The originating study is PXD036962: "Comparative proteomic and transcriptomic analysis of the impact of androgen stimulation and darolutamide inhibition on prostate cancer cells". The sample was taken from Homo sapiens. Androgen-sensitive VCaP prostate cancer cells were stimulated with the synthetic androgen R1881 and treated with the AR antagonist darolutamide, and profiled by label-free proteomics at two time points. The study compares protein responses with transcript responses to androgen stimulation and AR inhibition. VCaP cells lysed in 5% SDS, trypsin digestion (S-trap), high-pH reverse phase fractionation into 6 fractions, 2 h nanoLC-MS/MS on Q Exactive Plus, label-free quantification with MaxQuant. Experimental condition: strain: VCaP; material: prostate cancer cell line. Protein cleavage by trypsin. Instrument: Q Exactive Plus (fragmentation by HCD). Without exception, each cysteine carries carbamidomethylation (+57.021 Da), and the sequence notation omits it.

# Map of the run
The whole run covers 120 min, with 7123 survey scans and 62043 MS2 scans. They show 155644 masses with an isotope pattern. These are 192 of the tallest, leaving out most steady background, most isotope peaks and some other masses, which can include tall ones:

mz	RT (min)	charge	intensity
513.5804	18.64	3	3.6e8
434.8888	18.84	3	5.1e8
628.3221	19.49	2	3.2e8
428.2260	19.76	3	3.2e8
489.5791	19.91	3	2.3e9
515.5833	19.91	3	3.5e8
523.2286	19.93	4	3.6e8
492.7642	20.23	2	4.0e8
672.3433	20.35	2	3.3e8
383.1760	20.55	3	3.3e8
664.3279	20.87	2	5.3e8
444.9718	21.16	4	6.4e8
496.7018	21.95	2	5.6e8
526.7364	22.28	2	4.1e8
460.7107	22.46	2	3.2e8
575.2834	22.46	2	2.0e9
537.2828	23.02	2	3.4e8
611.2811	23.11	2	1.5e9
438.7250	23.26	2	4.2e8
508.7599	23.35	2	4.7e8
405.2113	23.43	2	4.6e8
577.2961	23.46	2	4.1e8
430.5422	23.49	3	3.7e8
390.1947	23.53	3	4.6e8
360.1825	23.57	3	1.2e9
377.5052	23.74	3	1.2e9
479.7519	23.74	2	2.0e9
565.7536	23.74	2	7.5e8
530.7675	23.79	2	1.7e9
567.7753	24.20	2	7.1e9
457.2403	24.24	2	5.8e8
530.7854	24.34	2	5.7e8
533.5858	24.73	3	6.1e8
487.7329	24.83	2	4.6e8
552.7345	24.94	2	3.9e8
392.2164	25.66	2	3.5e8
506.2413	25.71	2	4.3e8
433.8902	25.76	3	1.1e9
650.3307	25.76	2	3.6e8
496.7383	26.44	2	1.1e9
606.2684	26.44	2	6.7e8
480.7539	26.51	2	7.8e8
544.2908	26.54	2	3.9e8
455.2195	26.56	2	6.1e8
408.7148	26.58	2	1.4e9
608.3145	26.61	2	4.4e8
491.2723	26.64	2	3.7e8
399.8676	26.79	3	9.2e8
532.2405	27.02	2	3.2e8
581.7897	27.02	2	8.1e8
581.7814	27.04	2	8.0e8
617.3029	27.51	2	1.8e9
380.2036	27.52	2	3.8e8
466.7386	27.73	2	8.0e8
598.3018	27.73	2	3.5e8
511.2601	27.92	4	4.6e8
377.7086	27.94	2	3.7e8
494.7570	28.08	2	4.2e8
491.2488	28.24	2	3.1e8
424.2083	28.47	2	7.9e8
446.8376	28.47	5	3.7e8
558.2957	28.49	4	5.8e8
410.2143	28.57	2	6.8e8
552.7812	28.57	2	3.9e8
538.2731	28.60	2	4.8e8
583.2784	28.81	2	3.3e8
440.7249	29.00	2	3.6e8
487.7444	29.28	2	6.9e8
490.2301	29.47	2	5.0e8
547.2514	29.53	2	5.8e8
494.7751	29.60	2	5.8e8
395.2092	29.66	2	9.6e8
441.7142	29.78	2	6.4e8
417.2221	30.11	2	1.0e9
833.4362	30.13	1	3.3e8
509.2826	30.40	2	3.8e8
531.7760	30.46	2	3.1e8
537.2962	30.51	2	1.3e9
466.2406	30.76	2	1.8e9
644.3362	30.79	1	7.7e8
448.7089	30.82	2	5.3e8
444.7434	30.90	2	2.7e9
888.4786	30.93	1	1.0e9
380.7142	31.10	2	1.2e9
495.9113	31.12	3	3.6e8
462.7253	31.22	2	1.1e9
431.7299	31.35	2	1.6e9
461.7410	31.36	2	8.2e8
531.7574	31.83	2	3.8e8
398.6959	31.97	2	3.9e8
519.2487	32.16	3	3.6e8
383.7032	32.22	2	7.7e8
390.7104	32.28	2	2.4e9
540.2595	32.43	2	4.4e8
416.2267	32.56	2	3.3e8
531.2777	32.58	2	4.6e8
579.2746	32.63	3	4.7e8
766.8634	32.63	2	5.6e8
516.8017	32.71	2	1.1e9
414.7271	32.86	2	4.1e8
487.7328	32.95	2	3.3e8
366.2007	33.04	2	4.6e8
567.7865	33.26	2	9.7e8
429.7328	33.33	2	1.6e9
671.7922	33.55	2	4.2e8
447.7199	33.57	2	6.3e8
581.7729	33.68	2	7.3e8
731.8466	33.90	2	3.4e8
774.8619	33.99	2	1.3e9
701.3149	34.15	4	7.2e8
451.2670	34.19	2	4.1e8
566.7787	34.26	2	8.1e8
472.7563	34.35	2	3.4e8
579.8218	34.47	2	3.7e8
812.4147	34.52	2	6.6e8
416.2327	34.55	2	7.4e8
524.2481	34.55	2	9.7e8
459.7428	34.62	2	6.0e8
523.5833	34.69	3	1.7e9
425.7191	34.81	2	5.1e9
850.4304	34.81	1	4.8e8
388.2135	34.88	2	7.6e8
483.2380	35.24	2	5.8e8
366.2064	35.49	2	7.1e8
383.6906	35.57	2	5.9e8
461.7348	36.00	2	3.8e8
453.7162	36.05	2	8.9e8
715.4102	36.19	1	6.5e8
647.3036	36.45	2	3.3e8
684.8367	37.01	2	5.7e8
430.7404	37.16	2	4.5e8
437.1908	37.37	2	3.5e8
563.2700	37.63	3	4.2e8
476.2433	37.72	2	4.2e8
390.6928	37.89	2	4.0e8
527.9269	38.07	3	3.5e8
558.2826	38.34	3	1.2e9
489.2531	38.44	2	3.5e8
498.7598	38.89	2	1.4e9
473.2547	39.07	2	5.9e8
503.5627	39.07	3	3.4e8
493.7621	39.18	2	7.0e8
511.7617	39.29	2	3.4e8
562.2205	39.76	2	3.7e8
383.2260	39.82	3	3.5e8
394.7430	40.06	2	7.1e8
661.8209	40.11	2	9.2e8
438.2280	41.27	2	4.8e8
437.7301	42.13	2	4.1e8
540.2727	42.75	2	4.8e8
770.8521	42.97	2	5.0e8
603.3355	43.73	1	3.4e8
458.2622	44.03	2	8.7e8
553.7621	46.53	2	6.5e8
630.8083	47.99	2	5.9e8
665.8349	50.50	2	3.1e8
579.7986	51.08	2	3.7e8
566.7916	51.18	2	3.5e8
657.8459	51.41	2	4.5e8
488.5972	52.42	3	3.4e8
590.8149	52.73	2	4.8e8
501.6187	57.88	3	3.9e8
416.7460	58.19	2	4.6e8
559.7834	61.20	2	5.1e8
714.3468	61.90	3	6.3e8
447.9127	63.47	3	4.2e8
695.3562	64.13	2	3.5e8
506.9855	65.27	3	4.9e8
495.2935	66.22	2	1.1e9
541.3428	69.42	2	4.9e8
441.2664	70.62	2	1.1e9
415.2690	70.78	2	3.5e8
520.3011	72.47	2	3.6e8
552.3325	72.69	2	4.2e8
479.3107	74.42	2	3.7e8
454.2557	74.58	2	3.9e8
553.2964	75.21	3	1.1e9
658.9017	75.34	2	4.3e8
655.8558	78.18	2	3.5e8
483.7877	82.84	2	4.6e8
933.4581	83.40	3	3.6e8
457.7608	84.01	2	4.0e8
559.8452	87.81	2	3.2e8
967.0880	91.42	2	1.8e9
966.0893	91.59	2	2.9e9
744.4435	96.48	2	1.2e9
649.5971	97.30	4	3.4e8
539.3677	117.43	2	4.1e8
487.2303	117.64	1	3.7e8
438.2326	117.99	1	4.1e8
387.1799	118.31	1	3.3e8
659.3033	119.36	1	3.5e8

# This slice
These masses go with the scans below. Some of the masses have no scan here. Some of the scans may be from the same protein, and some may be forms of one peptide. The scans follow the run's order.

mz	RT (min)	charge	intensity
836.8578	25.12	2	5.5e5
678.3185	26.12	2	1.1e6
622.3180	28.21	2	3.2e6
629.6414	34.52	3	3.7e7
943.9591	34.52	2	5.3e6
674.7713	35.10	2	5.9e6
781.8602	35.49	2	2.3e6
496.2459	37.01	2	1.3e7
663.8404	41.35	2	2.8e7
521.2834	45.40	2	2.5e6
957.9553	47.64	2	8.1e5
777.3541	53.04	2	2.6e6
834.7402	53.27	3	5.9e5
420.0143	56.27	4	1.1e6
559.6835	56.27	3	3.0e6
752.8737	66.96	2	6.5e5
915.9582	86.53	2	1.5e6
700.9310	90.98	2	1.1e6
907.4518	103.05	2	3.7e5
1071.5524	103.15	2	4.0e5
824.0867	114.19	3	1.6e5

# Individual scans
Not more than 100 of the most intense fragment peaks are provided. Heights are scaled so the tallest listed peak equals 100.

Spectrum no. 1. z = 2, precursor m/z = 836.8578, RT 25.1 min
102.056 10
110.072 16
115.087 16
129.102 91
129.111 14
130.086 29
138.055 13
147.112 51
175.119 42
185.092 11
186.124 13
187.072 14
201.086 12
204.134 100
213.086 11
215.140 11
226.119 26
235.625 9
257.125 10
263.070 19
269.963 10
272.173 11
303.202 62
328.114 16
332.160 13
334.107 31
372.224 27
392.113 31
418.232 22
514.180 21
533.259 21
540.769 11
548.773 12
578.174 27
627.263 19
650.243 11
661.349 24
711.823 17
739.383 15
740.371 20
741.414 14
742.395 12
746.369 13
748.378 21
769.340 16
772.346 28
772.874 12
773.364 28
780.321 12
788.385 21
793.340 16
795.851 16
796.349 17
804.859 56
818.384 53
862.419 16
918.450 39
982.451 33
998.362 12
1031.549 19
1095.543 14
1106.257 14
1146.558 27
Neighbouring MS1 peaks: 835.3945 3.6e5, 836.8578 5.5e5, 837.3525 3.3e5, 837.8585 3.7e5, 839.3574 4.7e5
Explained peaks:
102.056: imm. E
129.102: y1-H2O
130.086: y1-NH3
147.112: y1
186.124: y2-H2O
187.072: b2
204.134: y2
303.202: y3
334.107: b3
392.113: int. DM[Oxidation]E
418.232: y4
514.180: b5-CH4SO
533.259: y5
578.174: b5
627.263: b6-CH4SO
661.349: y6
748.378: y7
804.859: precursor-CH4SO++
818.384: y8-NH3
918.450: y9-CH4SO
982.451: y9
1095.543: y10
1146.558: y11-CH4SO
Leading candidate: ADM[Oxidation]EDLM[Oxidation]SSKDDVGK
Certainty: secure
Other candidates: none found
From: Myosin-10 (MYH10, P35580)

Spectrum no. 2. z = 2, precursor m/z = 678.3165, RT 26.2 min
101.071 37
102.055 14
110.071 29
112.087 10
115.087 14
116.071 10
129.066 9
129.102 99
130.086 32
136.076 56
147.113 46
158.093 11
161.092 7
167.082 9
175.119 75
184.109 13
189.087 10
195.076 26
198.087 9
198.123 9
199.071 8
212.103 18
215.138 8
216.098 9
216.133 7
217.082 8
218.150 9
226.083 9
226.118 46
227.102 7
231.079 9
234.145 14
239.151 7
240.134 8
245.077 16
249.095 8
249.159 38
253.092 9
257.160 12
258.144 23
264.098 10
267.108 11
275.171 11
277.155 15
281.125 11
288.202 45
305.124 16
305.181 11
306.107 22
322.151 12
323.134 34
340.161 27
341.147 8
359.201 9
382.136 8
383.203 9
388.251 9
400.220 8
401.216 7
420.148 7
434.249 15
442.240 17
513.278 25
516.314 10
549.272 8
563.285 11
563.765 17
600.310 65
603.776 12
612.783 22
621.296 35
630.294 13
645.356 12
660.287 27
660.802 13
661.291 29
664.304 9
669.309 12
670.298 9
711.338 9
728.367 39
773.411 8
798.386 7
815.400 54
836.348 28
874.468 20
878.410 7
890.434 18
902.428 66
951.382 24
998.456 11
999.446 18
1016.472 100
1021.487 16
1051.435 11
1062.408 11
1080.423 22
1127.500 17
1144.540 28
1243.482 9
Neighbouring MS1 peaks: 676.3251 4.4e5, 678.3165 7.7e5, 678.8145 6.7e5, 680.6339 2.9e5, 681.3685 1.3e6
Explained peaks:
101.071: imm. Q
112.087: imm. R-NH3
158.093: y1-NH3
175.119: y1
184.109: a2
195.076: b2-NH3
198.087: int. SQ-H2O
198.123: int. PQ-CO
212.103: b2
216.098: int. SQ
226.083: int. AD[Dehydrated]G
226.118: int. PQ
288.202: y2
322.151: b3-H2O
323.134: b3-NH3
340.161: b3
442.240: y4
513.278: y5
563.765: y11-H2O++
600.310: y6
612.783: y12-NH3++
621.296: y12++
669.309: precursor-H2O++
711.338: y7-NH3
728.367: y7
815.400: y8
902.428: y9
998.456: y10-H2O
999.446: y10-NH3
1016.472: y10
1127.500: y11-NH3
1144.540: y11
Leading candidate: NPQNSSQSAD[Dehydrated]GLR
Certainty: probable
Other candidates: none found
From: Splicing factor U2AF 35 kDa subunit (U2AF1, Q01081)

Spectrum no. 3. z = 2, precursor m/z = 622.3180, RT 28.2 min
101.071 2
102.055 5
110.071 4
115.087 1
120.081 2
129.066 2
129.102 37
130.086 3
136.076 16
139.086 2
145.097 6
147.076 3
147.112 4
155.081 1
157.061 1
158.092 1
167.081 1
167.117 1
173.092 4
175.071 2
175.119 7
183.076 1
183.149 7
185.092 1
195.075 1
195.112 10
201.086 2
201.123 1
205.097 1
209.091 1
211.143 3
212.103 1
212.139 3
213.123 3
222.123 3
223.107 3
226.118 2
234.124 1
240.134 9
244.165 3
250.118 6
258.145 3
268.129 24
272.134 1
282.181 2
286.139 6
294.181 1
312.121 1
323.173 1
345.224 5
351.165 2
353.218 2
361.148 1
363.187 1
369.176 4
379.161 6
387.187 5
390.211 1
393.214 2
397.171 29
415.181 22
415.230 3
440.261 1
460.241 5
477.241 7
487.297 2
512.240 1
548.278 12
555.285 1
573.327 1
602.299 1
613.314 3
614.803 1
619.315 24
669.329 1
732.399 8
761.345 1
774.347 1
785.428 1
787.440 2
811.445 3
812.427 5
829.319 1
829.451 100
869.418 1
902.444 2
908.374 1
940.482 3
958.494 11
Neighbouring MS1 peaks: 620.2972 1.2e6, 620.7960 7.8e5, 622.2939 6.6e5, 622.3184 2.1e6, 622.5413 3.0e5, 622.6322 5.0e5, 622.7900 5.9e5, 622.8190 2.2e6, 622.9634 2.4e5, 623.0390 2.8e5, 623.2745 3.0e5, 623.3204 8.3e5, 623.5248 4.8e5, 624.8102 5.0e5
Explained peaks:
102.055: imm. E
158.092: y1-NH3
175.119: y1
183.149: int. PI-CO
211.143: int. PI
258.145: a2
268.129: b2-H2O
272.134: y2-NH3
282.181: int. PIA
286.139: b2
353.218: int. PIAA
387.187: a3
390.211: y3
397.171: b3-H2O
415.181: b3
415.230: y8++
477.241: y4
512.240: b4
548.278: y5
613.314: precursor-H2O++
619.315: y6
732.399: y7
811.445: y8-H2O
812.427: y8-NH3
829.451: y8
940.482: y9-H2O
958.494: y9
Leading candidate: [Formyl]-EKEPIAASTNR
Certainty: uncertain
Other candidates: EK[Formyl]EPIAASTNR - outside chance
From: Spectrin alpha chain, non-erythrocytic 1 (SPTAN1, Q13813)

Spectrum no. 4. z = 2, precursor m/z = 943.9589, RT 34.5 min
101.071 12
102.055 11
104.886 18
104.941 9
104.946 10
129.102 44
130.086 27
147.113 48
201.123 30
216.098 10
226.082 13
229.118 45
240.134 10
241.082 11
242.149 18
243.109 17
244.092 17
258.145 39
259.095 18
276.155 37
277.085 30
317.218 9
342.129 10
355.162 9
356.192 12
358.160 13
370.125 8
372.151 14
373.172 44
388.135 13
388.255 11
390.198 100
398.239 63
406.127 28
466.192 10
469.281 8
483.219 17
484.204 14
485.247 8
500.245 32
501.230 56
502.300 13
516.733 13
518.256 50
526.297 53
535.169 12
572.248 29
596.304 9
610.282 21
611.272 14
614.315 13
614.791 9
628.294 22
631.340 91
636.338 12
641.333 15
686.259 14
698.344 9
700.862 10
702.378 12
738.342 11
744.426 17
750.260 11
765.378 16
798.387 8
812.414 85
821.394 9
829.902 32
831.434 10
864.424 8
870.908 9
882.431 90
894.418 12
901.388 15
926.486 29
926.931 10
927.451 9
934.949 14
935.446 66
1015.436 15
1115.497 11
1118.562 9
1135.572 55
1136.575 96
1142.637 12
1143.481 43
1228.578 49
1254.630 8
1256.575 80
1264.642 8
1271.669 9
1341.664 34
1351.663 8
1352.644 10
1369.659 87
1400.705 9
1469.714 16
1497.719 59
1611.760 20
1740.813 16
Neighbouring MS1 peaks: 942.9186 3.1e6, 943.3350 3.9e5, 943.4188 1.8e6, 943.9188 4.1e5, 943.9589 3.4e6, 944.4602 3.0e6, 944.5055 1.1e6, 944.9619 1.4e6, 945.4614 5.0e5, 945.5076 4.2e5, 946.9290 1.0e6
Explained peaks:
101.071: imm. Q
102.055: imm. E
129.102: y1-H2O
130.086: y1-NH3
147.113: y1
201.123: a2
216.098: int. NE-CO
226.082: int. NE-H2O
229.118: b2
242.149: int. QI
243.109: int. NQ
244.092: int. NE
258.145: y2-H2O
276.155: y2
356.192: int. NQI
358.160: b3
370.125: int. EEE-H2O
372.151: int. QNE
373.172: y3-NH3
388.135: int. EEE
390.198: y3
500.245: y4-H2O
501.230: y4-NH3
518.256: y4
572.248: b9++
614.315: y5-NH3
631.340: y5
636.338: y10++
700.862: y11++
744.426: y6
765.378: y12++
821.394: y13-NH3++
829.902: y13++
870.908: b14++
894.418: y14++
901.388: b7
934.949: precursor-H2O++
935.446: precursor-NH3++
1015.436: b8
1115.497: a9
1142.637: y9
1143.481: b9
1228.578: a10
1256.575: b10
1271.669: y10
1341.664: a11
1369.659: b11
1400.705: y11
1469.714: a12
1497.719: b12
1611.760: b13
1740.813: b14
Leading candidate: VEEEEERNQILQNEK
Certainty: secure
Other candidates: none found
From: Myosin-10 (MYH10, P35580)

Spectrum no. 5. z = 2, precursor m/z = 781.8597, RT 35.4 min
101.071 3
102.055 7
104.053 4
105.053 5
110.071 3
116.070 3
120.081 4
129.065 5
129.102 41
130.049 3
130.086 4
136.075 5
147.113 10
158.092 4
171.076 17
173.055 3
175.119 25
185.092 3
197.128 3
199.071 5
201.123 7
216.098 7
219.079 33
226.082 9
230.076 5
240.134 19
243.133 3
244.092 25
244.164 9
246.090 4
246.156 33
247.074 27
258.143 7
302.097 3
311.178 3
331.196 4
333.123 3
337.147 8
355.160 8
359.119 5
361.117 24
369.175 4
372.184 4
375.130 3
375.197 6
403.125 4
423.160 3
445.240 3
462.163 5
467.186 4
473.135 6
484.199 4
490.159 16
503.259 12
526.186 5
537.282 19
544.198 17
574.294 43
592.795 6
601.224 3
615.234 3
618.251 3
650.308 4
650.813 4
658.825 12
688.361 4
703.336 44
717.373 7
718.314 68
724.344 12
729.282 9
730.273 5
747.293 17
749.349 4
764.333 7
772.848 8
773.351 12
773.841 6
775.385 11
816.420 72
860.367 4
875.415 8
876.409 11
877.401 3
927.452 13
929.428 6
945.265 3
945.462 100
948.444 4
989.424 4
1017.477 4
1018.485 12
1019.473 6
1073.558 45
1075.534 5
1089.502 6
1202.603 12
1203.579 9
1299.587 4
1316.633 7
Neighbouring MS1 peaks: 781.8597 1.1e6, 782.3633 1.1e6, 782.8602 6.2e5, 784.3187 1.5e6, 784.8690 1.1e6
Explained peaks:
101.071: imm. Q
102.055: imm. E
104.053: imm. M
158.092: y1-NH3
175.119: y1
216.098: int. NE-CO
219.079: a2
226.082: int. NE-H2O
240.134: int. EK-H2O
243.133: int. EL
244.092: int. NE
246.090: int. MN
246.156: y2
247.074: b2
258.143: int. EK
333.123: a3
361.117: b3
375.130: int. MNE
375.197: y3
462.163: a4
473.135: b4-NH3
490.159: b4
503.259: y4
537.282: y9++
574.294: y5
592.795: y10-H2O++
601.224: b5-NH3
618.251: b5
650.308: y11-NH3++
650.813: y11-NH3++ isotope
658.825: y11++
703.336: y6
724.344: y12++
729.282: b6-H2O
730.273: b6-NH3
747.293: b6
772.848: precursor-H2O++
773.351: precursor-NH3++
816.420: y7
927.452: y8-H2O
945.462: y8
989.424: b8
1073.558: y9
1202.603: y10
1316.633: y11
Leading candidate: DMNEKELEAQEAR
Certainty: secure
Other candidates: none found
From: RNA polymerase II-associated factor 1 homolog (PAF1, Q8N7H5)

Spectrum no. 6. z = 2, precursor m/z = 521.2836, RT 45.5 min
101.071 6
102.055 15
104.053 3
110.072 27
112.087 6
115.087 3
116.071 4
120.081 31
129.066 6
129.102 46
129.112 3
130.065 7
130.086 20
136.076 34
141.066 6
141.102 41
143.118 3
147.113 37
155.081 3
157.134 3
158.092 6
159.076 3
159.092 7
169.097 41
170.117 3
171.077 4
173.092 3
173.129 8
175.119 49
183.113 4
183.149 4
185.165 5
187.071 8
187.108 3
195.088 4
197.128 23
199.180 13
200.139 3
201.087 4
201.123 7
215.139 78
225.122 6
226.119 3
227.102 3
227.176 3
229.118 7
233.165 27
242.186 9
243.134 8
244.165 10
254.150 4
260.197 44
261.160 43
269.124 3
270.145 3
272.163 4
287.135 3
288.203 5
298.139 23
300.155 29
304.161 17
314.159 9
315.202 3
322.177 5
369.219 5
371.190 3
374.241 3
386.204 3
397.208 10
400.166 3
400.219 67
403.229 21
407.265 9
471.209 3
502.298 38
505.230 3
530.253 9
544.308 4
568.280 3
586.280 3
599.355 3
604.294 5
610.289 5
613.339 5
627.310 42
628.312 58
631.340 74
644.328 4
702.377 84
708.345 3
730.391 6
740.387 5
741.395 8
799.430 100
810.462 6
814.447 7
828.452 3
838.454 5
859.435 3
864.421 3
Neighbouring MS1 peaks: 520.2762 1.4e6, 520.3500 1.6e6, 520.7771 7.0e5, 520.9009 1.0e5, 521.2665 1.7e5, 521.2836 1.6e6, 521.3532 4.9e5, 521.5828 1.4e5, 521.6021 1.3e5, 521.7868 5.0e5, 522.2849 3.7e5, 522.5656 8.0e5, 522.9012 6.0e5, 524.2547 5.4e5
Explained peaks:
102.055: a1
112.087: imm. R-NH3
129.112: imm. R
158.092: y1-NH3
175.119: y1
215.139: a2
225.122: b2-H2O
243.134: b2
287.135: y2-NH3
298.139: int. PAE
300.155: int. AEV
304.161: y2
322.177: b3-H2O
386.204: y3-NH3
397.208: int. PAEV
400.219: y7++
403.229: y3
502.298: y4
631.340: y5
702.377: y6
799.430: y7
Leading candidate: ELPAEVVER
Certainty: secure
Other candidates: none found
From: Zinc finger protein 462 (ZNF462, Q96JM2)

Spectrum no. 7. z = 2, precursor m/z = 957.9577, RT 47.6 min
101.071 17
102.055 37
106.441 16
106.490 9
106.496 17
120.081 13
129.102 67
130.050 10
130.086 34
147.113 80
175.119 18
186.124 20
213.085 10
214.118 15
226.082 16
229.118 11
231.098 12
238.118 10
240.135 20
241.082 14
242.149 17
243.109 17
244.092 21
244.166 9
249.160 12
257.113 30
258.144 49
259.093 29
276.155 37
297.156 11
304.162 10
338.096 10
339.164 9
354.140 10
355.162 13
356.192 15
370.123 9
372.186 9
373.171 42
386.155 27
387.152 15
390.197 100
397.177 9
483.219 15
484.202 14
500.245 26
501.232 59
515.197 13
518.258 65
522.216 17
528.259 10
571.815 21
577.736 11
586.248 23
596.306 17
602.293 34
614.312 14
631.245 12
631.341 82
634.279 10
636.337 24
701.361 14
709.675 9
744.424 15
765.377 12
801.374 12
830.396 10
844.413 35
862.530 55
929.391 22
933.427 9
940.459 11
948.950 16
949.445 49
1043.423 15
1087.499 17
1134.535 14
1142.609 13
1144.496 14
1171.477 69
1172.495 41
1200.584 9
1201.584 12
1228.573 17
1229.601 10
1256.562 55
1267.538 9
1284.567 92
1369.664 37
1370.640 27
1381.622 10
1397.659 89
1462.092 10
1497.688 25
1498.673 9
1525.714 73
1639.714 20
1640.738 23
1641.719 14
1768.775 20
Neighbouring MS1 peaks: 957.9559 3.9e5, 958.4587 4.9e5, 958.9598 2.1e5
Against scan 4, this peptide measures about 28.00 Da heavier. Recurring here: that scan's y1, y2, y3, y4, y5, y6, y10++ and y12++. Shifted by that mass: scan 4's b2 to 257.113, b3 to 386.155, b7 to 929.391, b8 to 1043.423, b9 to 1171.477.
Explained peaks:
101.071: imm. Q
102.055: imm. E
129.102: y1-H2O
130.086: y1-NH3
147.113: y1
226.082: int. NE-H2O
229.118: a2
231.098: int. EE-CO
241.082: int. EE-H2O
242.149: int. QI
243.109: int. NQ
244.092: int. NE
257.113: b2
258.144: y2-H2O
259.093: int. EE
276.155: y2
356.192: int. NQI
372.186: y3-H2O
373.171: y3-NH3
386.155: b3
390.197: y3
500.245: y4-H2O
501.232: y4-NH3
515.197: b4
518.258: y4
522.216: b8++
571.815: y9++
577.736: b9-NH3++
586.248: b9++
614.312: y5-NH3
631.341: y5
634.279: b10-NH3++
636.337: y10++
744.424: y6
765.377: y12++
929.391: b7
948.950: precursor-H2O++
949.445: precursor-NH3++
1043.423: b8
1171.477: b9
1267.538: b10-NH3
1284.567: b10
1369.664: a11
1397.659: b11
1525.714: b12
1768.775: b14
Leading candidate: [Formyl]-VEEEEERNQILQNEK
Certainty: probable
Other candidates: none found
From: Myosin-10 (MYH10, P35580)

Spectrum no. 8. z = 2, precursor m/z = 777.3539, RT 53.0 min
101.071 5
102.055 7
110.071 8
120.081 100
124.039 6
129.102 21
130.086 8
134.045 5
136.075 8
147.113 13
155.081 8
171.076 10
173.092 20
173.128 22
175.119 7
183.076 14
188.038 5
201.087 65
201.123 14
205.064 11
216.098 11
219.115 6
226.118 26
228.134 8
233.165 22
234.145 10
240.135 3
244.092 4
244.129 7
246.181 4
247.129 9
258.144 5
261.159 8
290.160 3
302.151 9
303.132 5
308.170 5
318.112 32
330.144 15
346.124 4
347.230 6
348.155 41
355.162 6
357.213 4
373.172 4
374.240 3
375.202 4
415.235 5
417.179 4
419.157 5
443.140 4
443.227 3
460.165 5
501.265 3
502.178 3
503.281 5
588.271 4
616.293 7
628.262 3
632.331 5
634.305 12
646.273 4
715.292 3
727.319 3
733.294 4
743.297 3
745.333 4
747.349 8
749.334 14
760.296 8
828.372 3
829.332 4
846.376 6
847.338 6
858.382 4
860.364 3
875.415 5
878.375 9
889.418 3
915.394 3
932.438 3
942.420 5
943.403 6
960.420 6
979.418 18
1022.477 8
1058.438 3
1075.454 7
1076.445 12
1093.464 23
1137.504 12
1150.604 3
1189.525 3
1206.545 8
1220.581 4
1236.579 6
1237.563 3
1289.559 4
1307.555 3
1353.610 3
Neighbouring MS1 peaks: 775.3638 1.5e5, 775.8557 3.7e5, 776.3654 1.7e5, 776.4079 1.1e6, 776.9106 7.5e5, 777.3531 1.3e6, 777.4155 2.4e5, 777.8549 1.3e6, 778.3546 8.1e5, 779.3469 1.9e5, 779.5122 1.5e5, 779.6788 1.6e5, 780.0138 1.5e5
Explained peaks:
102.055: a1
120.081: imm. F
134.045: y1
173.092: a2
173.128: int. SL-CO
183.076: b2-H2O
201.087: b2
201.123: int. SL
216.098: int. NT
228.134: int. LN
233.165: int. FL-CO
244.129: int. DK
247.129: y2
261.159: int. FL
330.144: b3-H2O
346.124: int. TED
348.155: b3
355.162: int. EDK-H2O
373.172: int. EDK
375.202: int. FLN
443.227: b4-H2O
460.165: int. NTED
616.293: y6-H2O
634.305: y6
749.334: y7
860.364: y8-H2O
878.375: y8
979.418: y9
1075.454: y10-H2O
1076.445: y10-NH3
1093.464: y10
1189.525: y11-NH3
1206.545: y11
1289.559: b12-H2O
1353.610: y12
Leading candidate: EAFLNTEDKGDSLD
Certainty: secure
Other candidates: none found
From: Spectrin alpha chain, non-erythrocytic 1 (SPTAN1, Q13813)

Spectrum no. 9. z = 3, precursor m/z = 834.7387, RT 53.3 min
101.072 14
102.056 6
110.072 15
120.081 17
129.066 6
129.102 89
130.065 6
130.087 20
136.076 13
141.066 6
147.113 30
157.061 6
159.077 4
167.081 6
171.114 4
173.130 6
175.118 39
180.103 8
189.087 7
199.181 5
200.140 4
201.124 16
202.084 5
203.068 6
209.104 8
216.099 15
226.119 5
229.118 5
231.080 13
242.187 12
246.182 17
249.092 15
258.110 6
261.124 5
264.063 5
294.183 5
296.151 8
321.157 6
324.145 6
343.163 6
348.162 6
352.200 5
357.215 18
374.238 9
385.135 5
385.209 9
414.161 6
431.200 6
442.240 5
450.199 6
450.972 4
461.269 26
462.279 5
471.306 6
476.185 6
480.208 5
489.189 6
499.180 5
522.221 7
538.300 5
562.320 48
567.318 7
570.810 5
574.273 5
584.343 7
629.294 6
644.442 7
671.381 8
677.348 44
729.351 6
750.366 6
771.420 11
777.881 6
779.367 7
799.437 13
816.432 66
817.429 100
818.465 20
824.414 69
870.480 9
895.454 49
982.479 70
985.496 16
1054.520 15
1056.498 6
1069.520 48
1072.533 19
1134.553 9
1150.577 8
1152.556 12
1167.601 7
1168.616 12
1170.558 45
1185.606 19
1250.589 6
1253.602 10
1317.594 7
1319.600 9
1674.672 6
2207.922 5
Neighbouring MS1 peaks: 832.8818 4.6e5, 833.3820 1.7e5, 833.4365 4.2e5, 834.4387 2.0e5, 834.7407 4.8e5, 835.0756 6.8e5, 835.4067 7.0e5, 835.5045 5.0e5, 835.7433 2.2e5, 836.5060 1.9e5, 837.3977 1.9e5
Explained peaks:
101.072: imm. Q
120.081: imm. F
129.102: y1-H2O
130.087: y1-NH3
141.066: int. SA-H2O
147.113: y1
159.077: int. SA
173.130: int. SL-CO
189.087: int. TS
201.124: int. SL
202.084: int. NS
203.068: int. DS
216.099: int. SQ
229.118: int. DL
231.080: int. M[Oxidation]T-H2O
242.187: b2
246.182: y2
249.092: int. M[Oxidation]T
343.163: int. DLN
348.162: int. SLM[Oxidation]
357.215: b3
374.238: y3
461.269: y4
562.320: y5
567.318: b5-NH3
584.343: b5
671.381: b6
677.348: y6
750.366: y14-H2O++
799.437: b7
824.414: y7
870.480: b8
895.454: y8
982.479: y9
985.496: b9
1054.520: b10-H2O
1069.520: y10
1072.533: b10
1152.556: y11-H2O
1167.601: b11-H2O
1170.558: y11
1185.606: b11
1253.602: y12-CH4SO
1317.594: y12
Leading candidate: LKDLNSQADSLM[Oxidation]TSSAFDTSQVK
Certainty: secure
Other candidates: none found
From: Spectrin alpha chain, non-erythrocytic 1 (SPTAN1, Q13813)

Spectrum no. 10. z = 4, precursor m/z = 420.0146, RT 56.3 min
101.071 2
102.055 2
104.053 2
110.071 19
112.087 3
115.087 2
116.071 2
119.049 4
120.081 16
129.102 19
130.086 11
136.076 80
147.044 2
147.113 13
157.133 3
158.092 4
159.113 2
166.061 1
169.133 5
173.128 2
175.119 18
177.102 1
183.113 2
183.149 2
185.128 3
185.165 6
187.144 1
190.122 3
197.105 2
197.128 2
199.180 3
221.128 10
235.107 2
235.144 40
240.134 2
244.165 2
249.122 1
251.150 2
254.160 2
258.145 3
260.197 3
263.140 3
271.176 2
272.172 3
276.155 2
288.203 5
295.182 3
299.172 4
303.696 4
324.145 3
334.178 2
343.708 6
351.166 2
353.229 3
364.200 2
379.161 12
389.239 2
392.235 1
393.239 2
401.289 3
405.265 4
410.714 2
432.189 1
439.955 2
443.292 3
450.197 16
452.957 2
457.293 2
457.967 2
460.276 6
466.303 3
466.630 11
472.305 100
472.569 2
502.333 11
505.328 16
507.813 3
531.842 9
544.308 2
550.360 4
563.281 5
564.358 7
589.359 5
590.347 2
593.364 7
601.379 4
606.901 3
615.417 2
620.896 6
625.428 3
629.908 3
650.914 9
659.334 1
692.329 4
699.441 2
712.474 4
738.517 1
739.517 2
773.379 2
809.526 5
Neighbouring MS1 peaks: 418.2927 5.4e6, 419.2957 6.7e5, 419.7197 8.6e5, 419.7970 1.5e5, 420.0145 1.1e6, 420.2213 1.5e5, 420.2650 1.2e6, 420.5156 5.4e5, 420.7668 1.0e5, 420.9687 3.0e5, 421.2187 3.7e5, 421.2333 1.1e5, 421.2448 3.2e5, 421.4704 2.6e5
Explained peaks:
112.087: imm. R-NH3
136.076: imm. Y
158.092: y1-NH3
169.133: int. VP-CO
175.119: y1
197.128: int. VP
235.144: a2
254.160: int. RP
263.140: b2
271.176: y2-NH3
288.203: y2
353.229: int. PVR
401.289: y3
405.265: y7++
439.955: y11+++
472.305: y12+++
502.333: y4
505.328: y13+++
531.842: y9++
601.379: y10-NH3++
615.417: y5
650.914: y11-NH3++
699.441: y12-NH3++
712.474: y6
809.526: y7
Leading candidate: YVPVRPRPPITLLR
Certainty: secure
Other candidates: none found
From: Histone deacetylase complex subunit SAP130 (SAP130, Q9H0E3)

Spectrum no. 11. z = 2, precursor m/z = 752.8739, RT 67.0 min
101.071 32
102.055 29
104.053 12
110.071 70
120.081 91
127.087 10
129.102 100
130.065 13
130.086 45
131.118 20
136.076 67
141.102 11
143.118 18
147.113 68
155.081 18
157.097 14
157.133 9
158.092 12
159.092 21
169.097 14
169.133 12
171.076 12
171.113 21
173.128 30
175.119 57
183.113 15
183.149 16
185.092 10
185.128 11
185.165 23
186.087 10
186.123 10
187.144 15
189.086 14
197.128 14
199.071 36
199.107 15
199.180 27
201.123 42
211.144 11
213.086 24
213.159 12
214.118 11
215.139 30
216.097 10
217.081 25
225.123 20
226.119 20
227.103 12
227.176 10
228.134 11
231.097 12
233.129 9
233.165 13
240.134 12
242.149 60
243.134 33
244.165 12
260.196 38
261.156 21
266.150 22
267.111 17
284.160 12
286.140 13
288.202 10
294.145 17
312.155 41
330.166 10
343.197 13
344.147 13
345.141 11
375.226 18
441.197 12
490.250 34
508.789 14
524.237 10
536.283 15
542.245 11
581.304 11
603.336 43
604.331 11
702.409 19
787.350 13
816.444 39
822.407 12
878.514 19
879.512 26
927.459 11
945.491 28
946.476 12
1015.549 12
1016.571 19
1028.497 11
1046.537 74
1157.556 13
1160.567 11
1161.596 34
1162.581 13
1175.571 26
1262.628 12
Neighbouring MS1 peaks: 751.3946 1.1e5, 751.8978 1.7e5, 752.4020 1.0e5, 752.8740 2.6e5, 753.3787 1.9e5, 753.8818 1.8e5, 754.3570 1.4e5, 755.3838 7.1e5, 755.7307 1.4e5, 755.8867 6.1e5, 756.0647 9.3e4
Explained peaks:
102.055: a1
129.102: y1-H2O
130.086: y1-NH3
147.113: y1
189.086: a2
199.071: b2-H2O
217.081: b2
260.196: y2
312.155: b3-H2O
330.166: b3
343.197: y6-NH3++
344.147: int. LDD
345.141: int. TEN
375.226: y3
441.197: b4-H2O
490.250: y4
542.245: b5-H2O
603.336: y5
702.409: y6
816.444: y7
945.491: y8
1046.537: y9
1157.556: y10-H2O
1175.571: y10
Leading candidate: ESLETENVLDDIK
Certainty: secure
Other candidates: none found
From: DNA endonuclease RBBP8 (RBBP8, Q99708)

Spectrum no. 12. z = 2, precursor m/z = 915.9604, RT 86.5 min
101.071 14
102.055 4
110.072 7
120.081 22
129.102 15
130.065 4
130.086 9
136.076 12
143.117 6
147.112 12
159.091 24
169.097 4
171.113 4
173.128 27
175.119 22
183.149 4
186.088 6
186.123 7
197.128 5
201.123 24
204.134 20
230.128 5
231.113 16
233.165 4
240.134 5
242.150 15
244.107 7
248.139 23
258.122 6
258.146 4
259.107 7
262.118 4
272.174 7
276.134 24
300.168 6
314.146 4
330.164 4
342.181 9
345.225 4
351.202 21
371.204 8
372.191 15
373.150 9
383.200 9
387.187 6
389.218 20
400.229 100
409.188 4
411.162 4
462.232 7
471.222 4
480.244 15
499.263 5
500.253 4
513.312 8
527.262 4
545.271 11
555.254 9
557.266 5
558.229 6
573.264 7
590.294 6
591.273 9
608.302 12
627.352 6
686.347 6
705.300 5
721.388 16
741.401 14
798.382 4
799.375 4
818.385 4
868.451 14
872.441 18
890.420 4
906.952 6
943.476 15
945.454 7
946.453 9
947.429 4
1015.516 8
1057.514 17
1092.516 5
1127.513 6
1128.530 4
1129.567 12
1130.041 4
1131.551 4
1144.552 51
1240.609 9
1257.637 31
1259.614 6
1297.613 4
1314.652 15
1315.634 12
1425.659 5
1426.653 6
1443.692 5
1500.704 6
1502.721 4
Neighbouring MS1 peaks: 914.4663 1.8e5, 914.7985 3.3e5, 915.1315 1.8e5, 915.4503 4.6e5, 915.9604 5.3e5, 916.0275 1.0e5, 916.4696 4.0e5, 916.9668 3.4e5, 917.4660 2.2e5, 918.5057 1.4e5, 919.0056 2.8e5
Explained peaks:
101.071: a1
102.055: imm. E
120.081: imm. F
129.102: y1-H2O
130.086: y1-NH3
147.112: y1
186.123: y2-H2O
204.134: y2
248.139: a2
258.122: b2-H2O
259.107: b2-NH3
276.134: b2
314.146: int. QGQ
351.202: y3
371.204: b3-H2O
372.191: b3-NH3
389.218: b3
409.188: int. NFF
462.232: y4-H2O
480.244: y4
499.263: b4-H2O
500.253: b4-NH3
557.266: b5-NH3
590.294: y5-H2O
591.273: y5-NH3
608.302: y5
721.388: y6
798.382: b7-H2O
799.375: b7-NH3
868.451: y7
906.952: precursor-H2O++
945.454: b8-H2O
1015.516: y8
1092.516: b9-H2O
1129.567: y9
1240.609: y10-NH3
1297.613: y11-NH3
1314.652: y11
Leading candidate: QFLQGQNFFLQEFGK
Certainty: secure
Other candidates: none found
From: Alpha-mannosidase 2C1 (MAN2C1, Q9NTJ4)

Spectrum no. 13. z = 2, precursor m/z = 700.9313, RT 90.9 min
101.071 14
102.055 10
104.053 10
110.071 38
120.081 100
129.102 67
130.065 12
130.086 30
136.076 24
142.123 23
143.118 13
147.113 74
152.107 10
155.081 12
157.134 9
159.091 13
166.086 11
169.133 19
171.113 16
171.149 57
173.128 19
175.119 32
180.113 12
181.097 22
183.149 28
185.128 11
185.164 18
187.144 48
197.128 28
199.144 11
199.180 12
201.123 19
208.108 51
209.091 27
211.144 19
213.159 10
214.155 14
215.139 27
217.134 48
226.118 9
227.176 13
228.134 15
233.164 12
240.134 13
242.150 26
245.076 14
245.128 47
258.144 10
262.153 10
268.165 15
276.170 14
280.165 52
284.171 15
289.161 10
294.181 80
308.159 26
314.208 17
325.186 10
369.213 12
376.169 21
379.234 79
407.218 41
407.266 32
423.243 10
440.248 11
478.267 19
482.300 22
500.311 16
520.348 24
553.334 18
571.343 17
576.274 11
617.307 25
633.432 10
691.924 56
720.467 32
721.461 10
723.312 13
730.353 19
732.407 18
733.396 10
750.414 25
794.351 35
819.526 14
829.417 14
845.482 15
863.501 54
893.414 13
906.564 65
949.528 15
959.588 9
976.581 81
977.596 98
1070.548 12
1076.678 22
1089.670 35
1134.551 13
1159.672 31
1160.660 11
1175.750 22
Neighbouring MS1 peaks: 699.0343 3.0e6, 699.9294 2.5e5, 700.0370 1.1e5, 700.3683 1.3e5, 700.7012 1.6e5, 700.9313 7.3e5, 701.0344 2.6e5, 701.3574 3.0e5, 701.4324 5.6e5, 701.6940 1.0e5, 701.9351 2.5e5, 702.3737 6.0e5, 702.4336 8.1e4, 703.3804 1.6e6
Explained peaks:
101.071: a1
120.081: imm. F
129.102: y1-H2O
130.086: y1-NH3
143.118: int. VA-CO
147.113: y1
169.133: int. PV-CO
171.113: int. VA
171.149: int. VV-CO
173.128: int. SL-CO
197.128: int. PV
199.144: int. VV
199.180: int. LL-CO
201.123: int. SL
208.108: b2-H2O
209.091: b2-NH3
226.118: b2
227.176: int. LL
240.134: int. VAS-H2O
258.144: int. VAS
276.170: y2-H2O
294.181: y2
308.159: b3-NH3
314.208: int. SLL
325.186: b3
407.266: y3
478.267: b5-NH3
520.348: y4
553.334: int. PVVASV
633.432: y5
691.924: precursor-H2O++
720.467: y6
750.414: b8-H2O
819.526: y7
863.501: b9-H2O
906.564: y8
959.588: y9-H2O
976.581: b10-H2O
977.596: y9
1076.678: y10
1089.670: b11-H2O
Leading candidate: QPVVASVSLLIFK
Certainty: secure
Other candidates: none found
From: Enoyl-[acyl-carrier-protein] reductase, mitochondrial (MECR, Q9BV79)

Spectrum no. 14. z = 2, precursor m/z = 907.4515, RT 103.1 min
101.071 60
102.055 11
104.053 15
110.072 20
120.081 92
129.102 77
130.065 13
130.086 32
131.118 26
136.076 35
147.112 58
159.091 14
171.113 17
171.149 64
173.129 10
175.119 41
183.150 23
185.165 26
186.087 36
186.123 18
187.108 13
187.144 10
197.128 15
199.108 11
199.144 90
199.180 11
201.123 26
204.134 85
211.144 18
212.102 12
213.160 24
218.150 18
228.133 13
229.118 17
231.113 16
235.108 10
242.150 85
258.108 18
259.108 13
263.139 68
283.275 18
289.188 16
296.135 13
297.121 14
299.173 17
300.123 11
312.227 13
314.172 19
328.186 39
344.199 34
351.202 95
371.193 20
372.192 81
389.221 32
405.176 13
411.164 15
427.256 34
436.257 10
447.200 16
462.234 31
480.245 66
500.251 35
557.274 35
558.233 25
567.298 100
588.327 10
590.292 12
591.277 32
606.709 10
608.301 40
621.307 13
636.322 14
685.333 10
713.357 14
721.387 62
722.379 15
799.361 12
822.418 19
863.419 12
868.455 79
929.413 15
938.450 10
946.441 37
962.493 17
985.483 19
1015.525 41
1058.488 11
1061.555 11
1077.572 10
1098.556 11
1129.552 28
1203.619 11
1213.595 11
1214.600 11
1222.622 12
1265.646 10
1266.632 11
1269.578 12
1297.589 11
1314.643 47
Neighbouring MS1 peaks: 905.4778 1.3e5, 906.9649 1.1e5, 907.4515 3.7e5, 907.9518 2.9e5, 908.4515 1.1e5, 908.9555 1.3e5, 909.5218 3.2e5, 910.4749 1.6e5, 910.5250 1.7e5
Relative to scan 12, the neutral mass is about 17.02 Da lighter. Shared peaks include scan 12's y2, y3, y4, y5, y6, y7, y8 and y11. Moved by the same mass: that scan's b3 to 372.192.
Explained peaks:
101.071: imm. Q
102.055: imm. E
120.081: imm. F
129.102: y1-H2O
130.086: y1-NH3
147.112: y1
186.087: int. QG
186.123: y2-H2O
187.108: y2-NH3
204.134: y2
231.113: a2
242.150: int. LQ
258.108: int. QE
259.108: b2
299.173: int. LQG
344.199: a3
351.202: y3
371.193: int. LQE
372.192: b3
389.221: int. FLQ
405.176: int. QEF
447.200: int. GQNF
462.234: y4-H2O
480.245: y4
500.251: b4
557.274: b5
590.292: y5-H2O
591.277: y5-NH3
608.301: y5
685.333: b6
721.387: y6
868.455: y7
929.413: b8-NH3
946.441: b8
1015.525: y8
1314.643: y11
Leading candidate: [Gln->pyro-Glu]-QFLQGQNFFLQEFGK
Certainty: secure
Other candidates: none found
From: Alpha-mannosidase 2C1 (MAN2C1, Q9NTJ4)

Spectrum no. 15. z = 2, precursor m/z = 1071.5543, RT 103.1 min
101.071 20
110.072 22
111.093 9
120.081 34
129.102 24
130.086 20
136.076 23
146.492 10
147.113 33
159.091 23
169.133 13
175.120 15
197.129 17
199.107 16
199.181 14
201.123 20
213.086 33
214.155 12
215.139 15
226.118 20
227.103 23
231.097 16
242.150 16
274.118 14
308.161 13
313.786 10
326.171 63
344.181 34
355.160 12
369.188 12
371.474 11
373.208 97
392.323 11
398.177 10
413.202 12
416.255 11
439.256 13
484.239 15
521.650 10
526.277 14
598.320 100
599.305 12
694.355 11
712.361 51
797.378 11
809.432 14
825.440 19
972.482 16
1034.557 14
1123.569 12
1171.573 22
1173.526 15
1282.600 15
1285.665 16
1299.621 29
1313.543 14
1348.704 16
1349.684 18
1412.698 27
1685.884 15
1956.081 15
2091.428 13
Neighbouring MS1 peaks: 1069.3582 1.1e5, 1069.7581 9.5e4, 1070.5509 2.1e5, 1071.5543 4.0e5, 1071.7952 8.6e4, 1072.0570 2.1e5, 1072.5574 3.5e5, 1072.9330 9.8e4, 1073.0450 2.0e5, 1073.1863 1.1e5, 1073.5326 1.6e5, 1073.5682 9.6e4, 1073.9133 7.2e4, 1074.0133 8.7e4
Explained peaks:
101.071: imm. Q
129.102: y1-H2O
130.086: y1-NH3
147.113: y1
159.091: imm. W
197.129: int. TL-H2O
199.107: int. PE-CO
201.123: int. IS
213.086: b2-H2O
214.155: int. LQ-CO
215.139: int. TL
226.118: int. PQ
227.103: int. PE
231.097: b2
242.150: int. LQ
274.118: int. SW
326.171: b3-H2O
344.181: b3
355.160: int. QPE
373.208: y3
439.256: b4-H2O
484.239: y4-NH3
598.320: y5
694.355: y6-H2O
712.361: y6
825.440: y7
972.482: y8
1171.573: y10
1282.600: y11-NH3
1299.621: y11
1412.698: y12
Leading candidate: ETLISWLQAQM[Oxidation]LNPQPEK
Certainty: secure
Other candidates: none found
From: Exportin-T (XPOT, O43592)

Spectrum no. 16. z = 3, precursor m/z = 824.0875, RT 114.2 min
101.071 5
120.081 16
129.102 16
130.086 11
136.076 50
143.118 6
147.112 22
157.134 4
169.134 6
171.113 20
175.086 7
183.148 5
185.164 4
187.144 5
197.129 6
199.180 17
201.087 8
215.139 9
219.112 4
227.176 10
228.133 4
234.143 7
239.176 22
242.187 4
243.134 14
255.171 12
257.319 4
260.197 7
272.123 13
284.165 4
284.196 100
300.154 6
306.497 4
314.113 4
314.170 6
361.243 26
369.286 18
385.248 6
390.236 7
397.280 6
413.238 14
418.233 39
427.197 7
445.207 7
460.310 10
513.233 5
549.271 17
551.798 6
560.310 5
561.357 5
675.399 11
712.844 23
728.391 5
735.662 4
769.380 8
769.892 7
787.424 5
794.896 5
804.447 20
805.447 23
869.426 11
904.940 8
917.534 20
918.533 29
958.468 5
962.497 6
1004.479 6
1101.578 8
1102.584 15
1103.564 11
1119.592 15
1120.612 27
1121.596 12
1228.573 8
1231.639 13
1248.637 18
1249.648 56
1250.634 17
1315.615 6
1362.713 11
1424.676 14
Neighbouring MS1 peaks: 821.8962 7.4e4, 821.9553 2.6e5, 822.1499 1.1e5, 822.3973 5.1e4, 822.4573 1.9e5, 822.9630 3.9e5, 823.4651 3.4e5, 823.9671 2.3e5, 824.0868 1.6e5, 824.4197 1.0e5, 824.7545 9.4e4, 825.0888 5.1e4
Explained peaks:
120.081: imm. F
129.102: y1-H2O
130.086: y1-NH3
136.076: imm. Y
147.112: y1
227.176: a2
234.143: y2
255.171: b2
272.123: int. AEA
314.170: int. LAE
390.236: a3
418.233: b3
445.207: int. MLAE
549.271: b4
712.844: y14++
769.380: y15++
869.426: y17++
904.940: y18++
1004.479: y10
1228.573: y12
1424.676: y14
Leading candidate: [Formyl]-LLYMLAEALPVSHGAHFSGDVSK
Certainty: probable
Other candidates: none found
From: Exportin-T (XPOT, O43592)

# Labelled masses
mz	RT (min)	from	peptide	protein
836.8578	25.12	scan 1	ADM[Oxidation]EDLM[Oxidation]SSKDDVGK	MYH10
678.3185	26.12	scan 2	NPQNSSQSAD[Dehydrated]GLR	U2AF1
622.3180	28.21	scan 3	[Formyl]-EKEPIAASTNR (site uncertain)	SPTAN1
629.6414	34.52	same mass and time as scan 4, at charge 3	VEEEEERNQILQNEK	MYH10
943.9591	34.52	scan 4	VEEEEERNQILQNEK	MYH10
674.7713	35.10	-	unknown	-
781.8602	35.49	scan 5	DMNEKELEAQEAR	PAF1
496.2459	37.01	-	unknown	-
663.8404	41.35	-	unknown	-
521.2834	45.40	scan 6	ELPAEVVER	ZNF462
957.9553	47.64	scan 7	[Formyl]-VEEEEERNQILQNEK	MYH10
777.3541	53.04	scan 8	EAFLNTEDKGDSLD	SPTAN1
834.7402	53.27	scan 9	LKDLNSQADSLM[Oxidation]TSSAFDTSQVK	SPTAN1
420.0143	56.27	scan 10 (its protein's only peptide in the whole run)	YVPVRPRPPITLLR	SAP130 (rests on one peptide)
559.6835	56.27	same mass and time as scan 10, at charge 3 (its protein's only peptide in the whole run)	YVPVRPRPPITLLR	SAP130 (rests on one peptide)
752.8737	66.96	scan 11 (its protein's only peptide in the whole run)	ESLETENVLDDIK	RBBP8 (rests on one peptide)
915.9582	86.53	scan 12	QFLQGQNFFLQEFGK	MAN2C1
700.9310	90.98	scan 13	QPVVASVSLLIFK	MECR
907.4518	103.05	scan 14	[Gln->pyro-Glu]-QFLQGQNFFLQEFGK	MAN2C1
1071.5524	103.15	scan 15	ETLISWLQAQM[Oxidation]LNPQPEK	XPOT
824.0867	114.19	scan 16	[Formyl]-LLYMLAEALPVSHGAHFSGDVSK	XPOT

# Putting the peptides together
- Scans 1, 4 and 7: 2 peptides of Myosin-10 (MYH10, P35580). These scans cover residues 931-945 and 1511-1525 of its 1976 residues.
- Scans 3, 8 and 9: 3 peptides of Spectrin alpha chain, non-erythrocytic 1 (SPTAN1, Q13813). These scans cover residues 802-812, 1465-1478 and 1714-1736 of its 2472 residues.
- Scans 15 and 16: 2 peptides of Exportin-T (XPOT, O43592). These scans cover residues 81-98 and 452-474 of its 962 residues.